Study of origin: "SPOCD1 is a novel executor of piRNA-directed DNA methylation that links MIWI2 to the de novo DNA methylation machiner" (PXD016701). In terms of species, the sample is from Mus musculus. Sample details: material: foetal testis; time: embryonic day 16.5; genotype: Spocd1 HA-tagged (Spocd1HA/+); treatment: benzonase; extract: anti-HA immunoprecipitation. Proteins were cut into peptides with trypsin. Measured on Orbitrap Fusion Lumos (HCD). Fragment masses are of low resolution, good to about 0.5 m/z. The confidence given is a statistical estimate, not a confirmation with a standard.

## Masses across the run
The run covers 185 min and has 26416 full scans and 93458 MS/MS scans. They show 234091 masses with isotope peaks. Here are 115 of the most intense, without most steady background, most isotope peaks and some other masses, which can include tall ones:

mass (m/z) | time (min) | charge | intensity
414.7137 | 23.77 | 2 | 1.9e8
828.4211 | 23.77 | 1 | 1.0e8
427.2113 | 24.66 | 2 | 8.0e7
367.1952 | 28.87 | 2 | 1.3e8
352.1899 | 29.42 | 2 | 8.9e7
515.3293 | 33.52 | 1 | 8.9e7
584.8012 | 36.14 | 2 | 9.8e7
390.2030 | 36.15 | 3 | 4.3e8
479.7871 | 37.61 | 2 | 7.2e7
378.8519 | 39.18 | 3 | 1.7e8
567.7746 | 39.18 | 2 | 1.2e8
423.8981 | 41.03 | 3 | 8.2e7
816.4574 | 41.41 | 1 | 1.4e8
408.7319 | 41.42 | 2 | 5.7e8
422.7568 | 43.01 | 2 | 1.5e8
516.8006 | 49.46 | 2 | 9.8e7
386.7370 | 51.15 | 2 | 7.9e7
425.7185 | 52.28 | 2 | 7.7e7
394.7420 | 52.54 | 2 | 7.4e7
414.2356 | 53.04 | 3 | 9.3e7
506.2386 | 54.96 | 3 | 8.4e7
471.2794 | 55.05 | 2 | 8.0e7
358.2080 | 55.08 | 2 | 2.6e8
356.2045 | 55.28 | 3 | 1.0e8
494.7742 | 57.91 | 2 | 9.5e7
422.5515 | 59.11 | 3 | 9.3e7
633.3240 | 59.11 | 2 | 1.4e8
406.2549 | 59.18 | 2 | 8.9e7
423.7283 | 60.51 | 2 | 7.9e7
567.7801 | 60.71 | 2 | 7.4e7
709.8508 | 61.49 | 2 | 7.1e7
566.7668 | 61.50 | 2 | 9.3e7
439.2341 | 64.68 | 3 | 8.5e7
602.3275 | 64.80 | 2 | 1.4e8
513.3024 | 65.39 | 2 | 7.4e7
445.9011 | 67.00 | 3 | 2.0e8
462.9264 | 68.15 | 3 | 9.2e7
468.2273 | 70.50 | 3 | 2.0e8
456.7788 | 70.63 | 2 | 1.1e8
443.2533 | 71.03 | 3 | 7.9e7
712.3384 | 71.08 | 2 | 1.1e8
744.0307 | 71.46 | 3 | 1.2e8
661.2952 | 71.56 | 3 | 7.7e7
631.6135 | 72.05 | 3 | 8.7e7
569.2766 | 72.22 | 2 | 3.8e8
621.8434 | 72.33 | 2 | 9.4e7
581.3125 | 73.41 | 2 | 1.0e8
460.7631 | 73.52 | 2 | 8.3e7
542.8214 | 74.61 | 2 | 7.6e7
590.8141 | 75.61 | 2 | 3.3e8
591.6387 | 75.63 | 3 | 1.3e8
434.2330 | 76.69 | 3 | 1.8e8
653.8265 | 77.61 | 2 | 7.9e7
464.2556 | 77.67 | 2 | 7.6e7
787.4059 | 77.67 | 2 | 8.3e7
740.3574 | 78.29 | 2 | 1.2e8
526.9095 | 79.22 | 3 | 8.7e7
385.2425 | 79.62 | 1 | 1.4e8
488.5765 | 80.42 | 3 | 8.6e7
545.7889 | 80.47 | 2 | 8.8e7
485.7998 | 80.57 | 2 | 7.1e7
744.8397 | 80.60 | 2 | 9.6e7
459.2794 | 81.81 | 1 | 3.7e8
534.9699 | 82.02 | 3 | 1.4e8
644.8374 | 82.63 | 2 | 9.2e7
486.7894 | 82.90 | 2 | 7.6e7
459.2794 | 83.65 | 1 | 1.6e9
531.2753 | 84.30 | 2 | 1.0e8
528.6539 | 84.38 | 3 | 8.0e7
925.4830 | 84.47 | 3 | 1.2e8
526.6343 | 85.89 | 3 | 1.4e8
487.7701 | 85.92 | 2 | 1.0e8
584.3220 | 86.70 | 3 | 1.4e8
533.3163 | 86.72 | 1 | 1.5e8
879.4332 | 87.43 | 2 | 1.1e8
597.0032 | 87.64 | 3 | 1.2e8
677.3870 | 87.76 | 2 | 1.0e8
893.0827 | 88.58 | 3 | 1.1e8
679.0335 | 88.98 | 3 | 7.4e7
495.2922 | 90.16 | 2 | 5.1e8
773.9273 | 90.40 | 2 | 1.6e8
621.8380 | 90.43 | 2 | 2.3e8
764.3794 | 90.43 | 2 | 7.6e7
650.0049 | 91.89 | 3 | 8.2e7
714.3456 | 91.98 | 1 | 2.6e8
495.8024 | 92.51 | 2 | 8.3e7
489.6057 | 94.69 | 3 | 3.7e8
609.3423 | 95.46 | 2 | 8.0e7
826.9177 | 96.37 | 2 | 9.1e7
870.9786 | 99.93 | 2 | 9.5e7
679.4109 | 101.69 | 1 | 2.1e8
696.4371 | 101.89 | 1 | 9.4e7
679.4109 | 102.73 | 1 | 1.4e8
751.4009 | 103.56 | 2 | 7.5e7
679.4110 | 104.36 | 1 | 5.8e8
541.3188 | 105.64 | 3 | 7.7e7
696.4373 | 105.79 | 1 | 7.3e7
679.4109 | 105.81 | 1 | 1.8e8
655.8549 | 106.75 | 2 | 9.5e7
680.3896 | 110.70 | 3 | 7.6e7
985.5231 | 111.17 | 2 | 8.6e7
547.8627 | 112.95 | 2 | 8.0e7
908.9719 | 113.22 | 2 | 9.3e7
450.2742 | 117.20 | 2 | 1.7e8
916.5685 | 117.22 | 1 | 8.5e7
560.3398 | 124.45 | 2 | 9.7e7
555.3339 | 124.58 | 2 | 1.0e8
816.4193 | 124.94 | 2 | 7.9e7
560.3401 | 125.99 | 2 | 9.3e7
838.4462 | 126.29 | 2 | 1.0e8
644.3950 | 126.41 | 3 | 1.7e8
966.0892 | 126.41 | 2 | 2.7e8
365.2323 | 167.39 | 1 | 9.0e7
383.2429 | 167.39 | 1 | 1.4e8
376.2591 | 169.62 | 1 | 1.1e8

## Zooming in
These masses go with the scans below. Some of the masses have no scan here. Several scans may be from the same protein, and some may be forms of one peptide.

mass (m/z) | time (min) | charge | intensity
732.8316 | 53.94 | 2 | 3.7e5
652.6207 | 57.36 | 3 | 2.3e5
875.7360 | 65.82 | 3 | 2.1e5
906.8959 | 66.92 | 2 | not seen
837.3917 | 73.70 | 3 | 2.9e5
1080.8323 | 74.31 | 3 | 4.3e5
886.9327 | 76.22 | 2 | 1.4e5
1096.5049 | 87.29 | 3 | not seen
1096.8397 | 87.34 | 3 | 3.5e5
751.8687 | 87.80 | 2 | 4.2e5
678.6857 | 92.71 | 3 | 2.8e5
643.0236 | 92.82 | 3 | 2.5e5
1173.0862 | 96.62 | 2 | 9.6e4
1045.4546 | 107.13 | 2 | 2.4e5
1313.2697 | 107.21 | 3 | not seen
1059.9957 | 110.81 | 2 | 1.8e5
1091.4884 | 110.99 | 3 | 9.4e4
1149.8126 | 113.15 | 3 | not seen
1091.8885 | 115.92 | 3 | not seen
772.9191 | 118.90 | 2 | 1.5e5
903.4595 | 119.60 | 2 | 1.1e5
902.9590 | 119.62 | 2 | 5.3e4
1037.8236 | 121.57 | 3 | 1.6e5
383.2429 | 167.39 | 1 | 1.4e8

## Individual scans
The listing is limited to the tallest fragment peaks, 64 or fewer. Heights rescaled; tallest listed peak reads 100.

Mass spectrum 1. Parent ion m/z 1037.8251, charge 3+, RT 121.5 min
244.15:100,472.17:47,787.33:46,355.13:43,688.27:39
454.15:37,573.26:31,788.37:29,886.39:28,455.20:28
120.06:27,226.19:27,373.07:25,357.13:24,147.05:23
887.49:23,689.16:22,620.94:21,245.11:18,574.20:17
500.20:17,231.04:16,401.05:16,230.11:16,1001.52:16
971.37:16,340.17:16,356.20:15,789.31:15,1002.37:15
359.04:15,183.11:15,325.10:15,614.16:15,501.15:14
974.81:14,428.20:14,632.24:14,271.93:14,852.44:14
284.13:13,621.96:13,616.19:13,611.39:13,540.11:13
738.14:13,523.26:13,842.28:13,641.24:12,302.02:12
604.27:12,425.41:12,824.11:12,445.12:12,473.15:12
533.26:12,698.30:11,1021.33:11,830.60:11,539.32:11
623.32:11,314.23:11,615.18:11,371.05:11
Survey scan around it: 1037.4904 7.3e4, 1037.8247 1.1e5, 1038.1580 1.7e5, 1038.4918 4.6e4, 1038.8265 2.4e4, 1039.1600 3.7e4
Possible identities:
1) AAETVC[Carbamidomethyl]PLEGTMSSGLFTQEDVVDTDLPK with an M+1 precursor (prob. 0.98)
Peak annotations: 120.06 imm. F | 147.05 y1 | 244.15 y2 | 340.17 y3-NH3 | 355.13 b4-H2O | 357.13 y3 | 373.07 b4 | 454.15 b5-H2O or y4-H2O | 472.17 y4 or b5 | 573.26 y5 | 614.16 b6-H2O | 632.24 b6 | 688.27 y6 | 689.16 y6 isotope | 787.33 y7 | 788.37 y7 isotope | 842.28 b8 | 886.39 y8 | 971.37 b9 | 1001.52 y9

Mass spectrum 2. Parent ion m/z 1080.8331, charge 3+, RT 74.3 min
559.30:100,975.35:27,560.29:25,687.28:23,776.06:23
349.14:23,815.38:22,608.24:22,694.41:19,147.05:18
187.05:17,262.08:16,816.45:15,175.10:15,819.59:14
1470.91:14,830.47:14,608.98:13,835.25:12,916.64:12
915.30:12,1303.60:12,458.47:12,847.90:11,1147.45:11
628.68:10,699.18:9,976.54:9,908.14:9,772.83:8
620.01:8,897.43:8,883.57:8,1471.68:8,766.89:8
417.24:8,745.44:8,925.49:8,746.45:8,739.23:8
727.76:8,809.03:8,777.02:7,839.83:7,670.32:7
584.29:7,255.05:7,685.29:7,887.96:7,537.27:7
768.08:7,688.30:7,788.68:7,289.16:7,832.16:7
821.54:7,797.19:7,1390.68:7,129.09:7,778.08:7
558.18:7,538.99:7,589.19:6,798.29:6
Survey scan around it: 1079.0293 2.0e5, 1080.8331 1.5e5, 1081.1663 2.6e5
Possible identities:
1) EGLPSC[Carbamidomethyl]GNRNEVTGTNYSGVATC[Carbamidomethyl]QQPLSSR with an M+1 precursor (prob. 0.98)
Peak annotations: 175.10 y1 | 187.05 b2 | 262.08 y2 | 349.14 y3 | 559.30 y5 | 560.29 y5 isotope | 608.24 b11 2+ | 670.32 y6-NH3 | 687.28 y6 | 688.30 y6 isotope | 797.19 b8-H2O | 809.03 y22 3+ | 815.38 y7 | 916.64 b17-H2O 2+ | 925.49 b17 2+ | 975.35 y8 | 976.54 y8 isotope | 1147.45 y10 | 1303.60 y12 | 1390.68 y13 | 1470.91 y27 2+

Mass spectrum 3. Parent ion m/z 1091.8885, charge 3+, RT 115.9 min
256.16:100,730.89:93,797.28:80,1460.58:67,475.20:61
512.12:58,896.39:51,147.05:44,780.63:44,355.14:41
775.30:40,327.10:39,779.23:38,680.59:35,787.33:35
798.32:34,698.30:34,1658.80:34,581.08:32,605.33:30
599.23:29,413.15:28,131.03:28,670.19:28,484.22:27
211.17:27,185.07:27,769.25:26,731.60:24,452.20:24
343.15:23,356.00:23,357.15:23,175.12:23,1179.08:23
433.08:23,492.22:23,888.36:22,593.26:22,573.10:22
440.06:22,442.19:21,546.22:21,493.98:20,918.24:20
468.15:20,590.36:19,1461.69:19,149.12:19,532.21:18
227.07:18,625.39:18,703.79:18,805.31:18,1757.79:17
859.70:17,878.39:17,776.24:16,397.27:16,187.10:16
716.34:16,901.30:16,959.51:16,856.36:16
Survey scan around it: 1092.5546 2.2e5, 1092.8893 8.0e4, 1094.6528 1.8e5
Possible identities:
1) AALVSDFTLPEEGVSVVVPESSTALGQDGKDR (prob. 0.90)
Peak annotations: 175.12 y1 | 256.16 b3 | 355.14 b4 | 442.19 b5 | 475.20 y4 | 590.36 y5 | 730.89 y14 2+ | 775.30 y7 | 776.24 y7 isotope | 787.33 b8-H2O | 805.31 b8 | 888.36 y8 | 959.51 y9 | 1179.08 y23 2+ | 1460.58 y14 | 1461.69 y14 isotope | 1658.80 y16 | 1757.79 y17

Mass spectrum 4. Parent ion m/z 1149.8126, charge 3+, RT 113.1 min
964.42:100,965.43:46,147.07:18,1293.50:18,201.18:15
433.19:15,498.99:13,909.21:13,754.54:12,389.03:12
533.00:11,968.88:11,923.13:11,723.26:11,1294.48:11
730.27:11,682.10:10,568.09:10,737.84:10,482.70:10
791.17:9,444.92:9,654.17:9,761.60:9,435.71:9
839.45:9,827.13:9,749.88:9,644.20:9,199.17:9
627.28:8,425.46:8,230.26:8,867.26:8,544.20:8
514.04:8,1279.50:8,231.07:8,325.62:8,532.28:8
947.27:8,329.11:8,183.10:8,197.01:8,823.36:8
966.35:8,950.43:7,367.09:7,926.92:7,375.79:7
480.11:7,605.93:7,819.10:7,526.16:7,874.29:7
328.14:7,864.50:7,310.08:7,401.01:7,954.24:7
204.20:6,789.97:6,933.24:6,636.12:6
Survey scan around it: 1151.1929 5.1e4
Possible identities:
1) ESESEPAGSGEMEEEEMDSITEVPANC[Carbamidomethyl]SFLR with an M+1 precursor (prob. 0.90)
Peak annotations: 199.17 b2-H2O | 328.14 b3-H2O | 433.19 b4 | 482.70 y8 2+ | 532.28 y9 2+ | 544.20 b5-H2O | 682.10 y5 | 730.27 b7 | 789.97 b15 2+ | 867.26 y7 | 874.29 b9 | 964.42 y8 | 965.43 y8 isotope | 1293.50 y11 | 1294.48 y11 isotope

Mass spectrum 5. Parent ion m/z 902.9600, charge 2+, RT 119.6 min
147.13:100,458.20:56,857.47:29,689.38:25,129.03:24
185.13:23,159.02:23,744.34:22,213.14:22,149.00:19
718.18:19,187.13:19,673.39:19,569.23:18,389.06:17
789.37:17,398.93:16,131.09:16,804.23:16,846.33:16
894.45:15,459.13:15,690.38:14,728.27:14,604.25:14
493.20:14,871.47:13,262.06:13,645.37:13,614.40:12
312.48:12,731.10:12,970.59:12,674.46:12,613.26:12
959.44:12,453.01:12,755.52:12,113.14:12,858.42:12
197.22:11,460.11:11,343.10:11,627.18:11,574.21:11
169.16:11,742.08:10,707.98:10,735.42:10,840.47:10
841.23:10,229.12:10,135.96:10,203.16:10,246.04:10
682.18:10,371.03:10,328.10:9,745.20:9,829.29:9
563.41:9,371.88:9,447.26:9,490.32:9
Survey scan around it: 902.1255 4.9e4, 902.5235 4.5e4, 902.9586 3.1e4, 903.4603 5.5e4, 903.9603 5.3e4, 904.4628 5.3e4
Possible identities:
1) WSDEGIFLLASQPVDK (prob. 0.99)
Peak annotations: 129.03 y1-H2O | 147.13 y1 | 246.04 a2 | 262.06 y2 | 371.03 b3-H2O | 389.06 b3 | 458.20 y4 | 459.13 y4 isotope | 569.23 y5-NH3 | 673.39 y6 | 744.34 y7 | 745.20 y7 isotope | 840.47 y8-NH3 | 857.47 y8 | 858.42 y8 isotope | 970.59 y9

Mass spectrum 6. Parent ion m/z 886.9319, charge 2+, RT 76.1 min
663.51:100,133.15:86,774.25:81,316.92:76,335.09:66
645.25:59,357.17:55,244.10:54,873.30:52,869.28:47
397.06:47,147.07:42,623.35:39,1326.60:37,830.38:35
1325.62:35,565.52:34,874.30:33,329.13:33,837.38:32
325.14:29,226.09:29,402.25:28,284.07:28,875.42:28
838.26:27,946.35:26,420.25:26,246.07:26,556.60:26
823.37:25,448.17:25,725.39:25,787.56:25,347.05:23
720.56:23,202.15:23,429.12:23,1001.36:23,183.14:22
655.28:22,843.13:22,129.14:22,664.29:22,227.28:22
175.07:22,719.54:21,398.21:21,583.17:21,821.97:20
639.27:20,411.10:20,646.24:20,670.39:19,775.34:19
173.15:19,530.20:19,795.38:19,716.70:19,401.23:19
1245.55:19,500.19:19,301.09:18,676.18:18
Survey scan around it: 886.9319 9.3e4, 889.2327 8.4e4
Possible identities:
1) SSC[Carbamidomethyl]LPVQQVENEGVAR (prob. 0.99)
Peak annotations: 147.07 a2 | 175.07 y1 or b2 | 246.07 y2 | 316.92 b3-H2O | 335.09 b3 | 402.25 y4 | 420.25 a4 | 448.17 b4 | 565.52 y10 2+ | 645.25 y6 | 646.24 y6 isotope | 663.51 y12 2+ | 774.25 y7 | 775.34 y7 isotope | 873.30 y8 | 874.30 y8 isotope | 1001.36 y9 | 1325.62 y12

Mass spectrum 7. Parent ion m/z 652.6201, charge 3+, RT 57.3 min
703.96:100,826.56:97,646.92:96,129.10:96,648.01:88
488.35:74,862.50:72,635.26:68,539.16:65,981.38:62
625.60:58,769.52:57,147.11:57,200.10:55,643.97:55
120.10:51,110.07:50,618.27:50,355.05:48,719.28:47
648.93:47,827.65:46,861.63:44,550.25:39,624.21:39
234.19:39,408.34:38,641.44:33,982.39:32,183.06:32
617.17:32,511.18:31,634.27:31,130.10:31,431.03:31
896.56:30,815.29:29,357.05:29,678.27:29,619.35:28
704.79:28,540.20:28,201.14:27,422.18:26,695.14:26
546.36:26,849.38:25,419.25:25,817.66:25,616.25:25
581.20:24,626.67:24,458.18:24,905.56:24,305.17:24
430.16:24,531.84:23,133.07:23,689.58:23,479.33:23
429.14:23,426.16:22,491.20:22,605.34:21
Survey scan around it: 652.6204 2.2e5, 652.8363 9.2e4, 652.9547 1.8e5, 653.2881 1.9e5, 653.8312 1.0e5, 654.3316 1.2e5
Possible identities:
1) RAETFGGFDC[Carbamidomethyl]HQMNASK (prob. 0.99)
Peak annotations: 110.07 imm. H | 120.10 imm. F | 129.10 a1 or y1-H2O | 147.11 y1 | 200.10 a2 | 234.19 y2 | 305.17 y3 | 357.05 b3 | 408.34 y7 2+ | 419.25 y4 | 430.16 a4 | 458.18 b4 | 479.33 y8-H2O 2+ | 488.35 y8 2+ | 491.20 b9 2+ | 550.25 y5 | 605.34 b5 | 646.92 parent-H2O 3+ | 678.27 y6 | 703.96 b12 2+ | 719.28 b7 | 769.52 b13 2+ | 815.29 y7 | 826.56 b14 2+ | 861.63 b15 2+ | 905.56 b16 2+ | 981.38 b9 | 982.39 b9 isotope

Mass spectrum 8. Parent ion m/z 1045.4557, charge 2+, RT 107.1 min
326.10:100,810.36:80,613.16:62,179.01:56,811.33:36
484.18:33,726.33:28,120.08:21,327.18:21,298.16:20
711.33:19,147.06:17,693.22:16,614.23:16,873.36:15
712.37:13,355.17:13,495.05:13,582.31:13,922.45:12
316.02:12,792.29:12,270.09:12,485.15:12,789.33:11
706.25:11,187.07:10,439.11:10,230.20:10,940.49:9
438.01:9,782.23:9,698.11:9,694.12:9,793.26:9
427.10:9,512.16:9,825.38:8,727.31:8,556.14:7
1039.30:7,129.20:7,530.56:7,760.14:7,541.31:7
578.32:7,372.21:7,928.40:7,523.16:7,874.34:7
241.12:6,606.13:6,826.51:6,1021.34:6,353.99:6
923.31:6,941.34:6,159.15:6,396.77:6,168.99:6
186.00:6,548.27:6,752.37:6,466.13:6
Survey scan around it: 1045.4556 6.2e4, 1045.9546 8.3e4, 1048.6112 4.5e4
Possible identities:
1) TQPGDGPASEVPAEGEEIFC[Carbamidomethyl] (prob. 0.90)
Peak annotations: 120.08 imm. F | 179.01 y1 | 230.20 b2 | 326.10 y2 | 439.11 y3 | 556.14 b6 | 706.25 b8-H2O | 922.45 b10-H2O | 940.49 b10 | 941.34 b10 isotope | 1021.34 b11-H2O | 1039.30 b11

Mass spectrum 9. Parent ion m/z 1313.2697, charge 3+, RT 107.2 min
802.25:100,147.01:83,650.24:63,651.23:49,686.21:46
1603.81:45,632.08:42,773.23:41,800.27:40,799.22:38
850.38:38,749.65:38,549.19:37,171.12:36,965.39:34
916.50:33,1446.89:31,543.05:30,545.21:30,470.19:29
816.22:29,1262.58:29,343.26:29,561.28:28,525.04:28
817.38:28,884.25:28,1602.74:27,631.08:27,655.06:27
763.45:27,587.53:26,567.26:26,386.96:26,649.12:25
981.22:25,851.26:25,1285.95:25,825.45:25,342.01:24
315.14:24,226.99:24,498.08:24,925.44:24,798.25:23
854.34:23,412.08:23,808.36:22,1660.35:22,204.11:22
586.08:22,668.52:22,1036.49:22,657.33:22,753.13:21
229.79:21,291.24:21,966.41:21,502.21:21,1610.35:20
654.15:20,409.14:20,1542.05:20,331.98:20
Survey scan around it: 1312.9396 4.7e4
Possible identities:
1) ASLPESTMVQPSTQELC[Carbamidomethyl]TTLC[Carbamidomethyl]PEDPQ[Deamidated]ADTVTSDTVK (prob. 0.80)
2) ASLPESTMVQPSTQELC[Carbamidomethyl]TTLC[Carbamidomethyl]PEDPQADTVTSDTVK with an M+1 precursor (prob. 0.05)
Deamidation and a 13C precursor both add about 1 Da.
Peak annotations (top candidate): 147.01 y1 | 409.14 b8 2+ | 470.19 a5 | 498.08 b5 | 549.19 y5 | 567.26 b6-H2O | 632.08 y12 2+ | 650.24 y6 | 686.21 b7 | 799.22 b8-H2O | 802.25 y15 2+ | 850.38 y8 | 851.26 y8 isotope | 916.50 b9 | 965.39 y9 | 966.41 y9 isotope | 981.22 b18 2+ | 1036.49 y10 | 1262.58 y12 | 1603.81 y15

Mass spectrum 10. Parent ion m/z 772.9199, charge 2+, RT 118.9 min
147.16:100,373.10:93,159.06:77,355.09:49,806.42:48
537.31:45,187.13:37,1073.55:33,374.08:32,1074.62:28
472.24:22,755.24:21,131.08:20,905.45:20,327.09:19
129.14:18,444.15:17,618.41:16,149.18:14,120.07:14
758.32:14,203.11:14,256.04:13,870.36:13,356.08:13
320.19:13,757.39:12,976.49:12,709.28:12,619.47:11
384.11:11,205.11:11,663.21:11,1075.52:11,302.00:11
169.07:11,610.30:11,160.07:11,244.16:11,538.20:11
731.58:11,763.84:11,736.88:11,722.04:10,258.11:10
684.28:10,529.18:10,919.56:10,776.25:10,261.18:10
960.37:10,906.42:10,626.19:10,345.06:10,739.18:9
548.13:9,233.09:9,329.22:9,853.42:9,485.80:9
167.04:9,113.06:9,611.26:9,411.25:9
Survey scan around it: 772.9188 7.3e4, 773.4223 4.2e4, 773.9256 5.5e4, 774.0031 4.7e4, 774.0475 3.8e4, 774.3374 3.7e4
Possible identities:
1) EGWVPASSLSTLLGK (prob. 0.99)
Peak annotations: 129.14 y1-H2O | 147.16 y1 | 169.07 b2-H2O | 187.13 b2 | 355.09 b3-H2O | 356.08 b3-H2O isotope | 373.10 b3 | 374.08 b3 isotope | 472.24 b4 | 537.31 y11 2+ | 618.41 y6 | 709.28 b7-H2O | 731.58 y7 | 763.84 parent-H2O 2+ | 905.45 y9 | 906.42 y9 isotope | 976.49 y10 | 1073.55 y11 | 1074.62 y11 isotope

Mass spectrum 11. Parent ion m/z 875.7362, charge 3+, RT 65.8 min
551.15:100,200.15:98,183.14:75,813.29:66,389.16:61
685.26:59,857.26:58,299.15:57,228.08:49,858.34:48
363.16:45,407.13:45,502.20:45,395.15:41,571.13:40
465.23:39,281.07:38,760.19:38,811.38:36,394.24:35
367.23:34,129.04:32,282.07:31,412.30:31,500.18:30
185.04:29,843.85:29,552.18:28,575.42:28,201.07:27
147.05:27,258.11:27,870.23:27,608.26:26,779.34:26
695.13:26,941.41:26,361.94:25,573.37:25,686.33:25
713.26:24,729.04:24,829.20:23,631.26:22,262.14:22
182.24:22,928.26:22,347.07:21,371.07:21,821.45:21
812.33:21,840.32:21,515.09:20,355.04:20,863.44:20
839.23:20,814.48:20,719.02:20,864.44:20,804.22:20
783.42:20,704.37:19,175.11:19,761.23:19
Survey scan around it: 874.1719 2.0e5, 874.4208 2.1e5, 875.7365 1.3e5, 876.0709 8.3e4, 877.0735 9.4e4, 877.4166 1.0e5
Possible identities:
1) QVALAPC[Carbamidomethyl]EDEESLQNQQNAHTSR (prob. 0.99)
Peak annotations: 175.11 y1 | 182.24 y3 2+ | 200.15 a2 | 228.08 b2 | 262.14 y2 | 281.07 b3-H2O | 299.15 b3 | 363.16 y3 | 394.24 b4-H2O | 395.15 b4-NH3 | 407.13 y7 2+ | 412.30 b4 | 465.23 b5-H2O | 500.18 y4 | 571.13 y5 | 685.26 y6 | 686.33 y6 isotope | 813.29 y7 | 814.48 y7 isotope | 821.45 y14 2+ | 941.41 y8

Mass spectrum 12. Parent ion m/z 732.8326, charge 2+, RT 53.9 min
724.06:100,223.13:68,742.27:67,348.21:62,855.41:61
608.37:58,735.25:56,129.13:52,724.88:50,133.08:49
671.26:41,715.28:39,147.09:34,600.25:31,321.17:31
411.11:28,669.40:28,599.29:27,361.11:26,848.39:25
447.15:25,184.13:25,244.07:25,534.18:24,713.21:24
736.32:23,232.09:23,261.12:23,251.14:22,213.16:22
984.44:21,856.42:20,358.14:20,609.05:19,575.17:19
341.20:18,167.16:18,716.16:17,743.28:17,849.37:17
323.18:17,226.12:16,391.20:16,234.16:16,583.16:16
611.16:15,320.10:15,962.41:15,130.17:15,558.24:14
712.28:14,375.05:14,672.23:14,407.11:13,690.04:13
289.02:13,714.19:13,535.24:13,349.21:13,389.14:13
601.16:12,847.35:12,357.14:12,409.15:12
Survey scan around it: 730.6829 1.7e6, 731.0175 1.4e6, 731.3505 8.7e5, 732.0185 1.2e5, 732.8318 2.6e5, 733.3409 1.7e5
Possible identities:
1) QMDQNLC[Carbamidomethyl]QVSNK (prob. 0.98)
Peak annotations: 129.13 y1-H2O | 147.09 y1 | 232.09 a2 | 244.07 y2-NH3 | 261.12 y2 | 348.21 y3 | 357.14 b3-H2O | 358.14 b3-NH3 | 375.05 b3 | 447.15 y4 | 558.24 y5-NH3 | 575.17 y5 | 599.29 b5-H2O | 600.25 b5-NH3 | 601.16 b5-NH3 isotope | 712.28 b6-H2O | 713.21 b6-NH3 | 714.19 b6-NH3 isotope | 724.06 parent-H2O 2+ | 735.25 y6 | 736.32 y6 isotope | 848.39 y7 | 849.37 y7 isotope | 962.41 y8

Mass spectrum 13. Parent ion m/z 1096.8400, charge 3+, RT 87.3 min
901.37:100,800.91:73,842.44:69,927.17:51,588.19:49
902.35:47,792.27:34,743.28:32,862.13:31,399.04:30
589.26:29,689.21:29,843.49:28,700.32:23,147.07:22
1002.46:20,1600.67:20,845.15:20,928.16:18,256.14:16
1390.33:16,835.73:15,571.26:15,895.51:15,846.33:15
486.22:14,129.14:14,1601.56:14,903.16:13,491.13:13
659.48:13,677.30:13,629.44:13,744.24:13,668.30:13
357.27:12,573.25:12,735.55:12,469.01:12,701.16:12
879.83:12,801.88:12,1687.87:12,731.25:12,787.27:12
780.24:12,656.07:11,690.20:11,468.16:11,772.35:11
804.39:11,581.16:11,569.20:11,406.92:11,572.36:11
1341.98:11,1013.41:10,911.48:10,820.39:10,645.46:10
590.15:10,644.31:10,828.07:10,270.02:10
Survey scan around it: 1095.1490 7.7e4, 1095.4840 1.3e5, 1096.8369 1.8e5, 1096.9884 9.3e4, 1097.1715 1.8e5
Possible identities:
1) LGSEKEVVC[Carbamidomethyl]PWDSLSPGDSSQQPDTPNTEK with an M+1 precursor (prob. 0.90)
Peak annotations: 129.14 y1-H2O | 147.07 y1 | 491.13 y4 | 571.26 y5-NH3 | 588.19 y5 | 644.31 b6 | 689.21 y6 | 690.20 y6 isotope | 743.28 b7 | 744.24 b7 isotope | 787.27 y7-NH3 | 800.91 y15 2+ or b14 2+ | 804.39 y7 | 842.44 b8 | 843.49 b8 isotope | 901.37 y8 | 902.35 y8 isotope | 1002.46 b9 | 1013.41 b19-H2O 2+ | 1390.33 b26-H2O 2+ | 1600.67 y15 or b14 | 1687.87 b15 or y16

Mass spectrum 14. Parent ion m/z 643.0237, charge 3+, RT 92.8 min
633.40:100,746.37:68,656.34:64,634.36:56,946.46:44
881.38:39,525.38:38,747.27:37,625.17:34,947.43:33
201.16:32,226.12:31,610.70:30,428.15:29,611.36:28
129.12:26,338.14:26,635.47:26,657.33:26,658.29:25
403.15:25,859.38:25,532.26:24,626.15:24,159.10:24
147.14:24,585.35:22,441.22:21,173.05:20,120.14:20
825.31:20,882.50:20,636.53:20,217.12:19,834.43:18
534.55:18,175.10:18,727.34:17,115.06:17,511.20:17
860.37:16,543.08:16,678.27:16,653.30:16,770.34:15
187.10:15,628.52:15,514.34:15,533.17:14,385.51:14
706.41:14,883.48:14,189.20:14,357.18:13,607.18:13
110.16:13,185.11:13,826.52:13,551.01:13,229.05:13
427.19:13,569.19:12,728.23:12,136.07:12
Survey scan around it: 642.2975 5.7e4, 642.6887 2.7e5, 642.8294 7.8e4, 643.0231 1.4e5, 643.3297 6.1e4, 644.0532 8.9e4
Possible identities:
1) DIKEVAPQVSLLTEGGAAK with an M+1 precursor (prob. 0.99)
Peak annotations: 147.14 y1 | 201.16 a2 | 229.05 b2 | 357.18 b3 | 403.15 y5 | 441.22 b8 2+ | 525.38 b10-H2O 2+ | 532.26 y6 | 534.55 b10 2+ | 585.35 b5 | 633.40 y7 | 656.34 b6 | 657.33 b6 isotope | 746.37 y8 | 747.27 y8 isotope | 859.38 y9 | 860.37 y9 isotope | 881.38 b8 | 882.50 b8 isotope | 946.46 y10 | 947.43 y10 isotope

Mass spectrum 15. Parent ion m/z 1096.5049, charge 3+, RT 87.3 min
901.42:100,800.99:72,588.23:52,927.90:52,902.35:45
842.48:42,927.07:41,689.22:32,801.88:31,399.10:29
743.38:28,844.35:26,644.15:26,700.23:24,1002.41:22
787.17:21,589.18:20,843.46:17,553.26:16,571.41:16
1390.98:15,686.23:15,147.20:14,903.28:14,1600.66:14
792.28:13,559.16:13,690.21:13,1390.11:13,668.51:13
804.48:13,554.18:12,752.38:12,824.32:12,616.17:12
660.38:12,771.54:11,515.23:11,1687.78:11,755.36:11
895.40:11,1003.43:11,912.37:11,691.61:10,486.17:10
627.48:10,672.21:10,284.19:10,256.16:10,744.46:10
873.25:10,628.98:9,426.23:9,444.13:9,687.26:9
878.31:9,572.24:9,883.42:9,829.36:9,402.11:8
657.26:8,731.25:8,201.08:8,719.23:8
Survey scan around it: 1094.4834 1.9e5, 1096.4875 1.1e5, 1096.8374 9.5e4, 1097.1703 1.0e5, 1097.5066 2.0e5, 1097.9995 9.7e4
Possible identities:
1) LGSEKEVVC[Carbamidomethyl]PWDSLSPGDSSQQPDTPNTEK (prob. 0.90)
Peak annotations: 147.20 y1 | 515.23 b5 | 588.23 y5 | 589.18 y5 isotope | 644.15 b6 | 672.21 y6-NH3 | 689.22 y6 | 690.21 y6 isotope | 743.38 b7 | 752.38 y14 2+ | 800.99 y15 2+ or b14 2+ | 804.48 y7 | 824.32 b8-H2O | 842.48 b8 | 843.46 b8 isotope | 844.35 y16 2+ or b15 2+ | 883.42 y8-H2O | 901.42 y8 | 902.35 y8 isotope | 912.37 b17-H2O 2+ | 1002.41 b9 | 1003.43 b9 isotope | 1390.11 b26-H2O 2+ | 1600.66 y15 or b14 | 1687.78 b15 or y16

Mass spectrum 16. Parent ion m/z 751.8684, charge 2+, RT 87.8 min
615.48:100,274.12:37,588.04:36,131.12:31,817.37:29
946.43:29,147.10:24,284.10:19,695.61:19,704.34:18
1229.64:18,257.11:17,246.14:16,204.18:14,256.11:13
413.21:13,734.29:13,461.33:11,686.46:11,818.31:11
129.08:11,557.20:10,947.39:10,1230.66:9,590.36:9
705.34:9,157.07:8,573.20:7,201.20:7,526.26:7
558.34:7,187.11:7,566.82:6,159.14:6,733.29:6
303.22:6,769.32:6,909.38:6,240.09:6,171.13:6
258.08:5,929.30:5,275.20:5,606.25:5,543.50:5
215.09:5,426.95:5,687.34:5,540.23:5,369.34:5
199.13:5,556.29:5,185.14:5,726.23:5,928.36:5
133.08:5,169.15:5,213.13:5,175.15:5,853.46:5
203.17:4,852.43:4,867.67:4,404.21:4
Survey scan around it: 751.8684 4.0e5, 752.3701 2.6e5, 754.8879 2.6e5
Possible identities:
1) IC[Carbamidomethyl]PWELNEGTVGK (prob. 0.99)
Peak annotations: 129.08 y1-H2O | 147.10 y1 | 159.14 imm. W | 187.11 y2-NH3 | 204.18 y2 | 246.14 a2 | 256.11 b2-H2O | 257.11 b2-NH3 | 274.12 b2 | 303.22 y3 | 404.21 y4 | 461.33 y5 | 557.20 b4 | 566.82 y10 2+ | 573.20 y6-NH3 | 590.36 y6 | 615.48 y11 2+ | 695.61 y12 2+ | 704.34 y7 | 705.34 y7 isotope | 817.37 y8 | 818.31 y8 isotope | 928.36 y9-H2O | 946.43 y9 | 947.39 y9 isotope | 1229.64 y11 | 1230.66 y11 isotope

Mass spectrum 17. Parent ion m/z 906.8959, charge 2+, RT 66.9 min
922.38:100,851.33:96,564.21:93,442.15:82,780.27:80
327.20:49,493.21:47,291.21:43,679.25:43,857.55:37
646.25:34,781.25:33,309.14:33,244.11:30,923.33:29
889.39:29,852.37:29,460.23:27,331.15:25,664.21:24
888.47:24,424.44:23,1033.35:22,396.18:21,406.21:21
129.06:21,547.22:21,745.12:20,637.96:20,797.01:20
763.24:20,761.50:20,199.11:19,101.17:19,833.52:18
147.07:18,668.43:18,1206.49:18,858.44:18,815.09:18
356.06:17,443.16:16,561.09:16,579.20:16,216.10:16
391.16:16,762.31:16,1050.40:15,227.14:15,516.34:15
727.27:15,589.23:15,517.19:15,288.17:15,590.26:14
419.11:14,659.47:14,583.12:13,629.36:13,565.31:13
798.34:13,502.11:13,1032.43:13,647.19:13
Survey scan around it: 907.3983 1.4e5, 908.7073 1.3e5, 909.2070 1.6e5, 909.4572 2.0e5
Possible identities:
1) ESQDFGVQAATDASDGSK (prob. 0.99)
Peak annotations: 129.06 y1-H2O | 147.07 y1 | 199.11 b2-H2O | 216.10 y2-H2O | 291.21 y3 | 327.20 b3-H2O | 406.21 y4 | 442.15 b4-H2O | 460.23 b4 | 493.21 y5 | 547.22 y6-NH3 | 564.21 y6 | 565.31 y6 isotope | 579.20 a5 | 589.23 b5-H2O | 646.25 b6-H2O | 664.21 b6 | 679.25 y7 | 763.24 b7 or y8-NH3 | 780.27 y8 | 781.25 y8 isotope | 851.33 y9 | 852.37 y9 isotope | 922.38 y10 | 923.33 y10 isotope | 1032.43 y11-H2O | 1033.35 b10 | 1050.40 y11 | 1206.49 y13

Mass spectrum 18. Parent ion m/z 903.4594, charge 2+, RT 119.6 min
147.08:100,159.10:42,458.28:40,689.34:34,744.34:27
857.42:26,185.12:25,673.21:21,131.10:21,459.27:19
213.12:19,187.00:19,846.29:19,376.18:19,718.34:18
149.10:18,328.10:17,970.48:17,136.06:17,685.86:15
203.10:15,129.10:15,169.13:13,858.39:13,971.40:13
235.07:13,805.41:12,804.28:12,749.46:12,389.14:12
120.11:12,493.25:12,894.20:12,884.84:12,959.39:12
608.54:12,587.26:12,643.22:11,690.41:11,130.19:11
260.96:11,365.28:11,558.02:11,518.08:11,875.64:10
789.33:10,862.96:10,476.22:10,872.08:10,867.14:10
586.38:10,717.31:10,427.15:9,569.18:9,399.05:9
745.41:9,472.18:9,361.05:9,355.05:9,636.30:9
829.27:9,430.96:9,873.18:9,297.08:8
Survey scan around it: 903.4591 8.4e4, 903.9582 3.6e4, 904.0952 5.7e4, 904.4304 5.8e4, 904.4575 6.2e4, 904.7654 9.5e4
Possible identities:
1) WSDEGIFLLASQPVDK with an M+1 precursor (prob. 0.99)
Peak annotations: 120.11 imm. F | 129.10 y1-H2O | 147.08 y1 | 361.05 a3 or y3 | 389.14 b3 | 458.28 y4 | 518.08 b4 | 586.38 y5 | 673.21 y6 | 744.34 y7 | 745.41 y7 isotope | 857.42 y8 | 858.39 y8 isotope | 894.20 parent-H2O 2+ | 970.48 y9 | 971.40 y9 isotope

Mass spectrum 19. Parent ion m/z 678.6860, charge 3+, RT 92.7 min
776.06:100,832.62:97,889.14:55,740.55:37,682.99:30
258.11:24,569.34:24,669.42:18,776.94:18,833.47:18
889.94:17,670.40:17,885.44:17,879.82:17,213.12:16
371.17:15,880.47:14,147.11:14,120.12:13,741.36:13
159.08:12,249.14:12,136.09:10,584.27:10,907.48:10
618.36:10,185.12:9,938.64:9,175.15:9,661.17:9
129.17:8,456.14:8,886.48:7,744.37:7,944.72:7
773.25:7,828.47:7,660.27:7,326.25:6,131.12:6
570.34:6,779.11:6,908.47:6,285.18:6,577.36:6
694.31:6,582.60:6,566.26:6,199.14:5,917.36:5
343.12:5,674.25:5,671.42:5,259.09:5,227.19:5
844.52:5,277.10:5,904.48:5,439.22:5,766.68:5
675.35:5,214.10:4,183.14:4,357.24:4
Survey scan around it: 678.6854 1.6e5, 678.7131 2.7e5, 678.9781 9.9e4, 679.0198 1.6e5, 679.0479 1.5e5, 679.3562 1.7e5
Possible identities:
1) SAVLLADEATAAPMFTNRR (prob. 0.99)
Peak annotations: 120.12 imm. F | 131.12 a2 | 159.08 b2 | 175.15 y1 | 258.11 b3 | 371.17 b4 | 618.36 y11 2+ | 682.99 y12 2+ | 740.55 y13 2+ | 776.06 y14 2+ | 832.62 y15 2+ | 889.14 y16 2+ | 904.48 y7-NH3 | 938.64 y17 2+

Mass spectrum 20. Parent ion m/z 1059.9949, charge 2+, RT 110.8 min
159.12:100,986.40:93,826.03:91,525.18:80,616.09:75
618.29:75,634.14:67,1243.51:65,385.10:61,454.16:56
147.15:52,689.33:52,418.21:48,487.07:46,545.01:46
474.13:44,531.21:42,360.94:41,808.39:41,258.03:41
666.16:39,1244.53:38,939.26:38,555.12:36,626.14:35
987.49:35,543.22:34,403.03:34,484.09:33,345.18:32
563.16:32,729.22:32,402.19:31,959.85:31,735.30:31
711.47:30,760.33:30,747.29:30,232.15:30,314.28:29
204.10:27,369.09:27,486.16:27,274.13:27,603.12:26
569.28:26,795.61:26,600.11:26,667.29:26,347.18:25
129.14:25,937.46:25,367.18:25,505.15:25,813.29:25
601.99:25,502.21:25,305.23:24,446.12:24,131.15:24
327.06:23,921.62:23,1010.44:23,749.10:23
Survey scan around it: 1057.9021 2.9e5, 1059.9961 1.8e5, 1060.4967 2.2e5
Possible identities:
1) ESWC[Carbamidomethyl]AIEPC[Carbamidomethyl]PEAASLLASK (prob. 0.99)
Peak annotations: 147.15 y1 | 159.12 imm. W | 305.23 y3 | 385.10 b3-H2O | 403.03 b3 | 418.21 y4 | 531.21 y5 | 545.01 b4-H2O | 563.16 b4 | 616.09 b5-H2O | 618.29 y6 | 634.14 b5 | 689.33 y7 | 729.22 b6-H2O | 747.29 b6 | 760.33 y8 | 986.40 y10 | 987.49 y10 isotope | 1243.51 y12 | 1244.53 y12 isotope

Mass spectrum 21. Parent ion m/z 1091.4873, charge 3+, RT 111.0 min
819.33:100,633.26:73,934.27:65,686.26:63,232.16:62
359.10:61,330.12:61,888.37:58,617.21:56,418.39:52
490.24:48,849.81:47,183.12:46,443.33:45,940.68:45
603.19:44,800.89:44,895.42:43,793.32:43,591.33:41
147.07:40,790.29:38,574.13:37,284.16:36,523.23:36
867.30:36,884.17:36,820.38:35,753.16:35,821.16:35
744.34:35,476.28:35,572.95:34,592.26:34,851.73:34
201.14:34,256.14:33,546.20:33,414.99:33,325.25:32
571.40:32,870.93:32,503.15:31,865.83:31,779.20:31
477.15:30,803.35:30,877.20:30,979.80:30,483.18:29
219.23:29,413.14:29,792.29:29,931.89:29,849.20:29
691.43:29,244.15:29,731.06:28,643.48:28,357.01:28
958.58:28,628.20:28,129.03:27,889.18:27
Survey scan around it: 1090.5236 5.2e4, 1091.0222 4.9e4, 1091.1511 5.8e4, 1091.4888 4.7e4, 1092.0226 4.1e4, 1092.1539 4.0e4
Possible identities:
1) EAEIC[Carbamidomethyl]PWEASPGAVGEGALDLGQDGESQGEGR with an M+1 precursor (prob. 0.90)
Peak annotations: 201.14 b2 | 232.16 y2 | 330.12 b3 | 546.20 y5 | 603.19 b5 | 633.26 y6 | 731.06 y14 2+ | 819.33 y8 | 820.38 y8 isotope | 870.93 b17 2+ | 888.37 y18 2+ | 934.27 y9

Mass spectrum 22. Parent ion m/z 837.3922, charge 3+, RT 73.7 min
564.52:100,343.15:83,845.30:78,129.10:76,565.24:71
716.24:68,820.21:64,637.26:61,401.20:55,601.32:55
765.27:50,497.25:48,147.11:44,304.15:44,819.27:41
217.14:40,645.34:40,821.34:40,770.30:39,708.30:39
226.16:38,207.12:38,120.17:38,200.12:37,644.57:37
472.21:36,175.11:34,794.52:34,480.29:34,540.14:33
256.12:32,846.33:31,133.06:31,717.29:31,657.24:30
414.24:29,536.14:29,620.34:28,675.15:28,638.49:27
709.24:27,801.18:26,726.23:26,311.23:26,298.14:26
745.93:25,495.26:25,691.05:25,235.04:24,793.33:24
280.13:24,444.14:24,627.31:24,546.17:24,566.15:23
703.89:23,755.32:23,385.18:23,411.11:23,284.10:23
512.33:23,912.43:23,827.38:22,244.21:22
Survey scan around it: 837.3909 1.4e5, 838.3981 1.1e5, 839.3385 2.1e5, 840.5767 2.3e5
Possible identities:
1) AKPTVPQGQESVC[Carbamidomethyl]PWEDEAPER (prob. 0.99)
Peak annotations: 175.11 y1 | 200.12 b2 | 280.13 b3-NH3 | 298.14 b6 2+ | 304.15 y2 | 401.20 y3 | 472.21 y4 | 497.25 b5 | 601.32 y5 | 716.24 y6 | 717.29 y6 isotope | 793.33 y13-H2O 2+ | 827.38 y7-H2O | 845.30 y7 | 846.33 y7 isotope

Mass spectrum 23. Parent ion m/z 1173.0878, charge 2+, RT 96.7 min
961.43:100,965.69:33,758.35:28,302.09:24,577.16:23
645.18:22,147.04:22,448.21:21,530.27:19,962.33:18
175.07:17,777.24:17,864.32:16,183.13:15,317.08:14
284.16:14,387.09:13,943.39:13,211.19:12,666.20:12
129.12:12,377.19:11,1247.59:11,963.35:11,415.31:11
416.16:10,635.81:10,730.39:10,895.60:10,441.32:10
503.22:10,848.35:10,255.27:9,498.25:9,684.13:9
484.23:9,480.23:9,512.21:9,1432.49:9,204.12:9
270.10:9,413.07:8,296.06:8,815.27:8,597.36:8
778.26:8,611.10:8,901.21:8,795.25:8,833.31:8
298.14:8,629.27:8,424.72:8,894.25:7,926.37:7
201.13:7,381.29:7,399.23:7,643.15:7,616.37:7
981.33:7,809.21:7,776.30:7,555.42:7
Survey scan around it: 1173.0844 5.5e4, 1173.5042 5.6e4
Possible identities:
1) VSDLPLSTVGQGVEGQSLEASDR with an M+1 precursor (prob. 0.99)
Peak annotations: 175.07 y1 | 284.16 b3-H2O | 302.09 b3 | 377.19 y3 | 387.09 a4 | 415.31 b4 | 448.21 y4 | 484.23 a5 | 512.21 b5 | 577.16 y5 | 597.36 a6 | 777.24 y7 | 778.26 y7 isotope | 795.25 b8-H2O | 894.25 b9-H2O | 965.69 y19 2+ | 1247.59 y12 | 1432.49 y14

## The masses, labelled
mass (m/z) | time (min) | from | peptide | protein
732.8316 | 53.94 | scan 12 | QMDQNLC[Carbamidomethyl]QVSNK | Akap13
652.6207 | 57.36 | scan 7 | RAETFGGFDC[Carbamidomethyl]HQMNASK | Akap13
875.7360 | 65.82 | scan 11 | QVALAPC[Carbamidomethyl]EDEESLQNQQNAHTSR | Gpr179
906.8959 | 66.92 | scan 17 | ESQDFGVQAATDASDGSK | Gpr179
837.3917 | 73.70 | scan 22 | AKPTVPQGQESVC[Carbamidomethyl]PWEDEAPER | Gpr179
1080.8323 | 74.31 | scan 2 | EGLPSC[Carbamidomethyl]GNRNEVTGTNYSGVATC[Carbamidomethyl]QQPLSSR with an M+1 precursor | Akap13
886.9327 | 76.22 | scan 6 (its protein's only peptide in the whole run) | SSC[Carbamidomethyl]LPVQQVENEGVAR | Ice2 (rests on one peptide)
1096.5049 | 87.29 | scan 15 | LGSEKEVVC[Carbamidomethyl]PWDSLSPGDSSQQPDTPNTEK | Gpr179
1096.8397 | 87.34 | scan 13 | LGSEKEVVC[Carbamidomethyl]PWDSLSPGDSSQQPDTPNTEK with an M+1 precursor | Gpr179
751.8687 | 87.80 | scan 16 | IC[Carbamidomethyl]PWELNEGTVGK | Gpr179
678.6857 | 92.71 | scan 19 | SAVLLADEATAAPMFTNRR | Akap13
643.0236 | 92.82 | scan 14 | DIKEVAPQVSLLTEGGAAK with an M+1 precursor | Akap13
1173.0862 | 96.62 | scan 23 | VSDLPLSTVGQGVEGQSLEASDR with an M+1 precursor | Gpr179
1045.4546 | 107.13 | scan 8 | TQPGDGPASEVPAEGEEIFC[Carbamidomethyl] | Akap13
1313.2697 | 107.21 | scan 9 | ASLPESTMVQPSTQELC[Carbamidomethyl]TTLC[Carbamidomethyl]PEDPQ[Deamidated]ADTVTSDTVK (uncertain) | Akap13
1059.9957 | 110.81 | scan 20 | ESWC[Carbamidomethyl]AIEPC[Carbamidomethyl]PEAASLLASK | Akap13
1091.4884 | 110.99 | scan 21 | EAEIC[Carbamidomethyl]PWEASPGAVGEGALDLGQDGESQGEGR with an M+1 precursor | Gpr179
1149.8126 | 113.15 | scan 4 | ESESEPAGSGEMEEEEMDSITEVPANC[Carbamidomethyl]SFLR with an M+1 precursor | Akap13
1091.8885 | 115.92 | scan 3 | AALVSDFTLPEEGVSVVVPESSTALGQDGKDR | Akap13
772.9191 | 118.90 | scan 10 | EGWVPASSLSTLLGK | Mcf2l
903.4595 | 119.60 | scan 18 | WSDEGIFLLASQPVDK with an M+1 precursor | Mcf2l
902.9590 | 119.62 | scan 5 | WSDEGIFLLASQPVDK | Mcf2l
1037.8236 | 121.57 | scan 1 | AAETVC[Carbamidomethyl]PLEGTMSSGLFTQEDVVDTDLPK with an M+1 precursor | Gpr179
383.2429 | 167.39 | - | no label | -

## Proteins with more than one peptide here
- Scans 1, 11, 13, 15, 16, 17, 21, 22 and 23: 8 peptides of G-protein coupled receptor 179 (Gpr179, E9PY61). These scans cover residues 1146-1168, 1517-1538, 1722-1751, 1783-1795, 1853-1875, 2029-2046, 2065-2096 and 2104-2132 of its 2293 residues.
- Scans 2, 3, 4, 7, 8, 9, 12, 14, 19 and 20: 10 peptides of A-kinase anchor protein 13 (Akap13, E9Q394). These scans cover residues 412-441, 682-717, 887-918, 980-998, 1357-1375, 1489-1519, 1839-1857, 2428-2444, 2643-2654 and 2757-2776 of its 2776 residues.
- Scans 5, 10 and 18: 2 peptides of Guanine nucleotide exchange factor DBS (Mcf2l, Q64096). These scans cover residues 470-485 and 1103-1117 of its 1149 residues.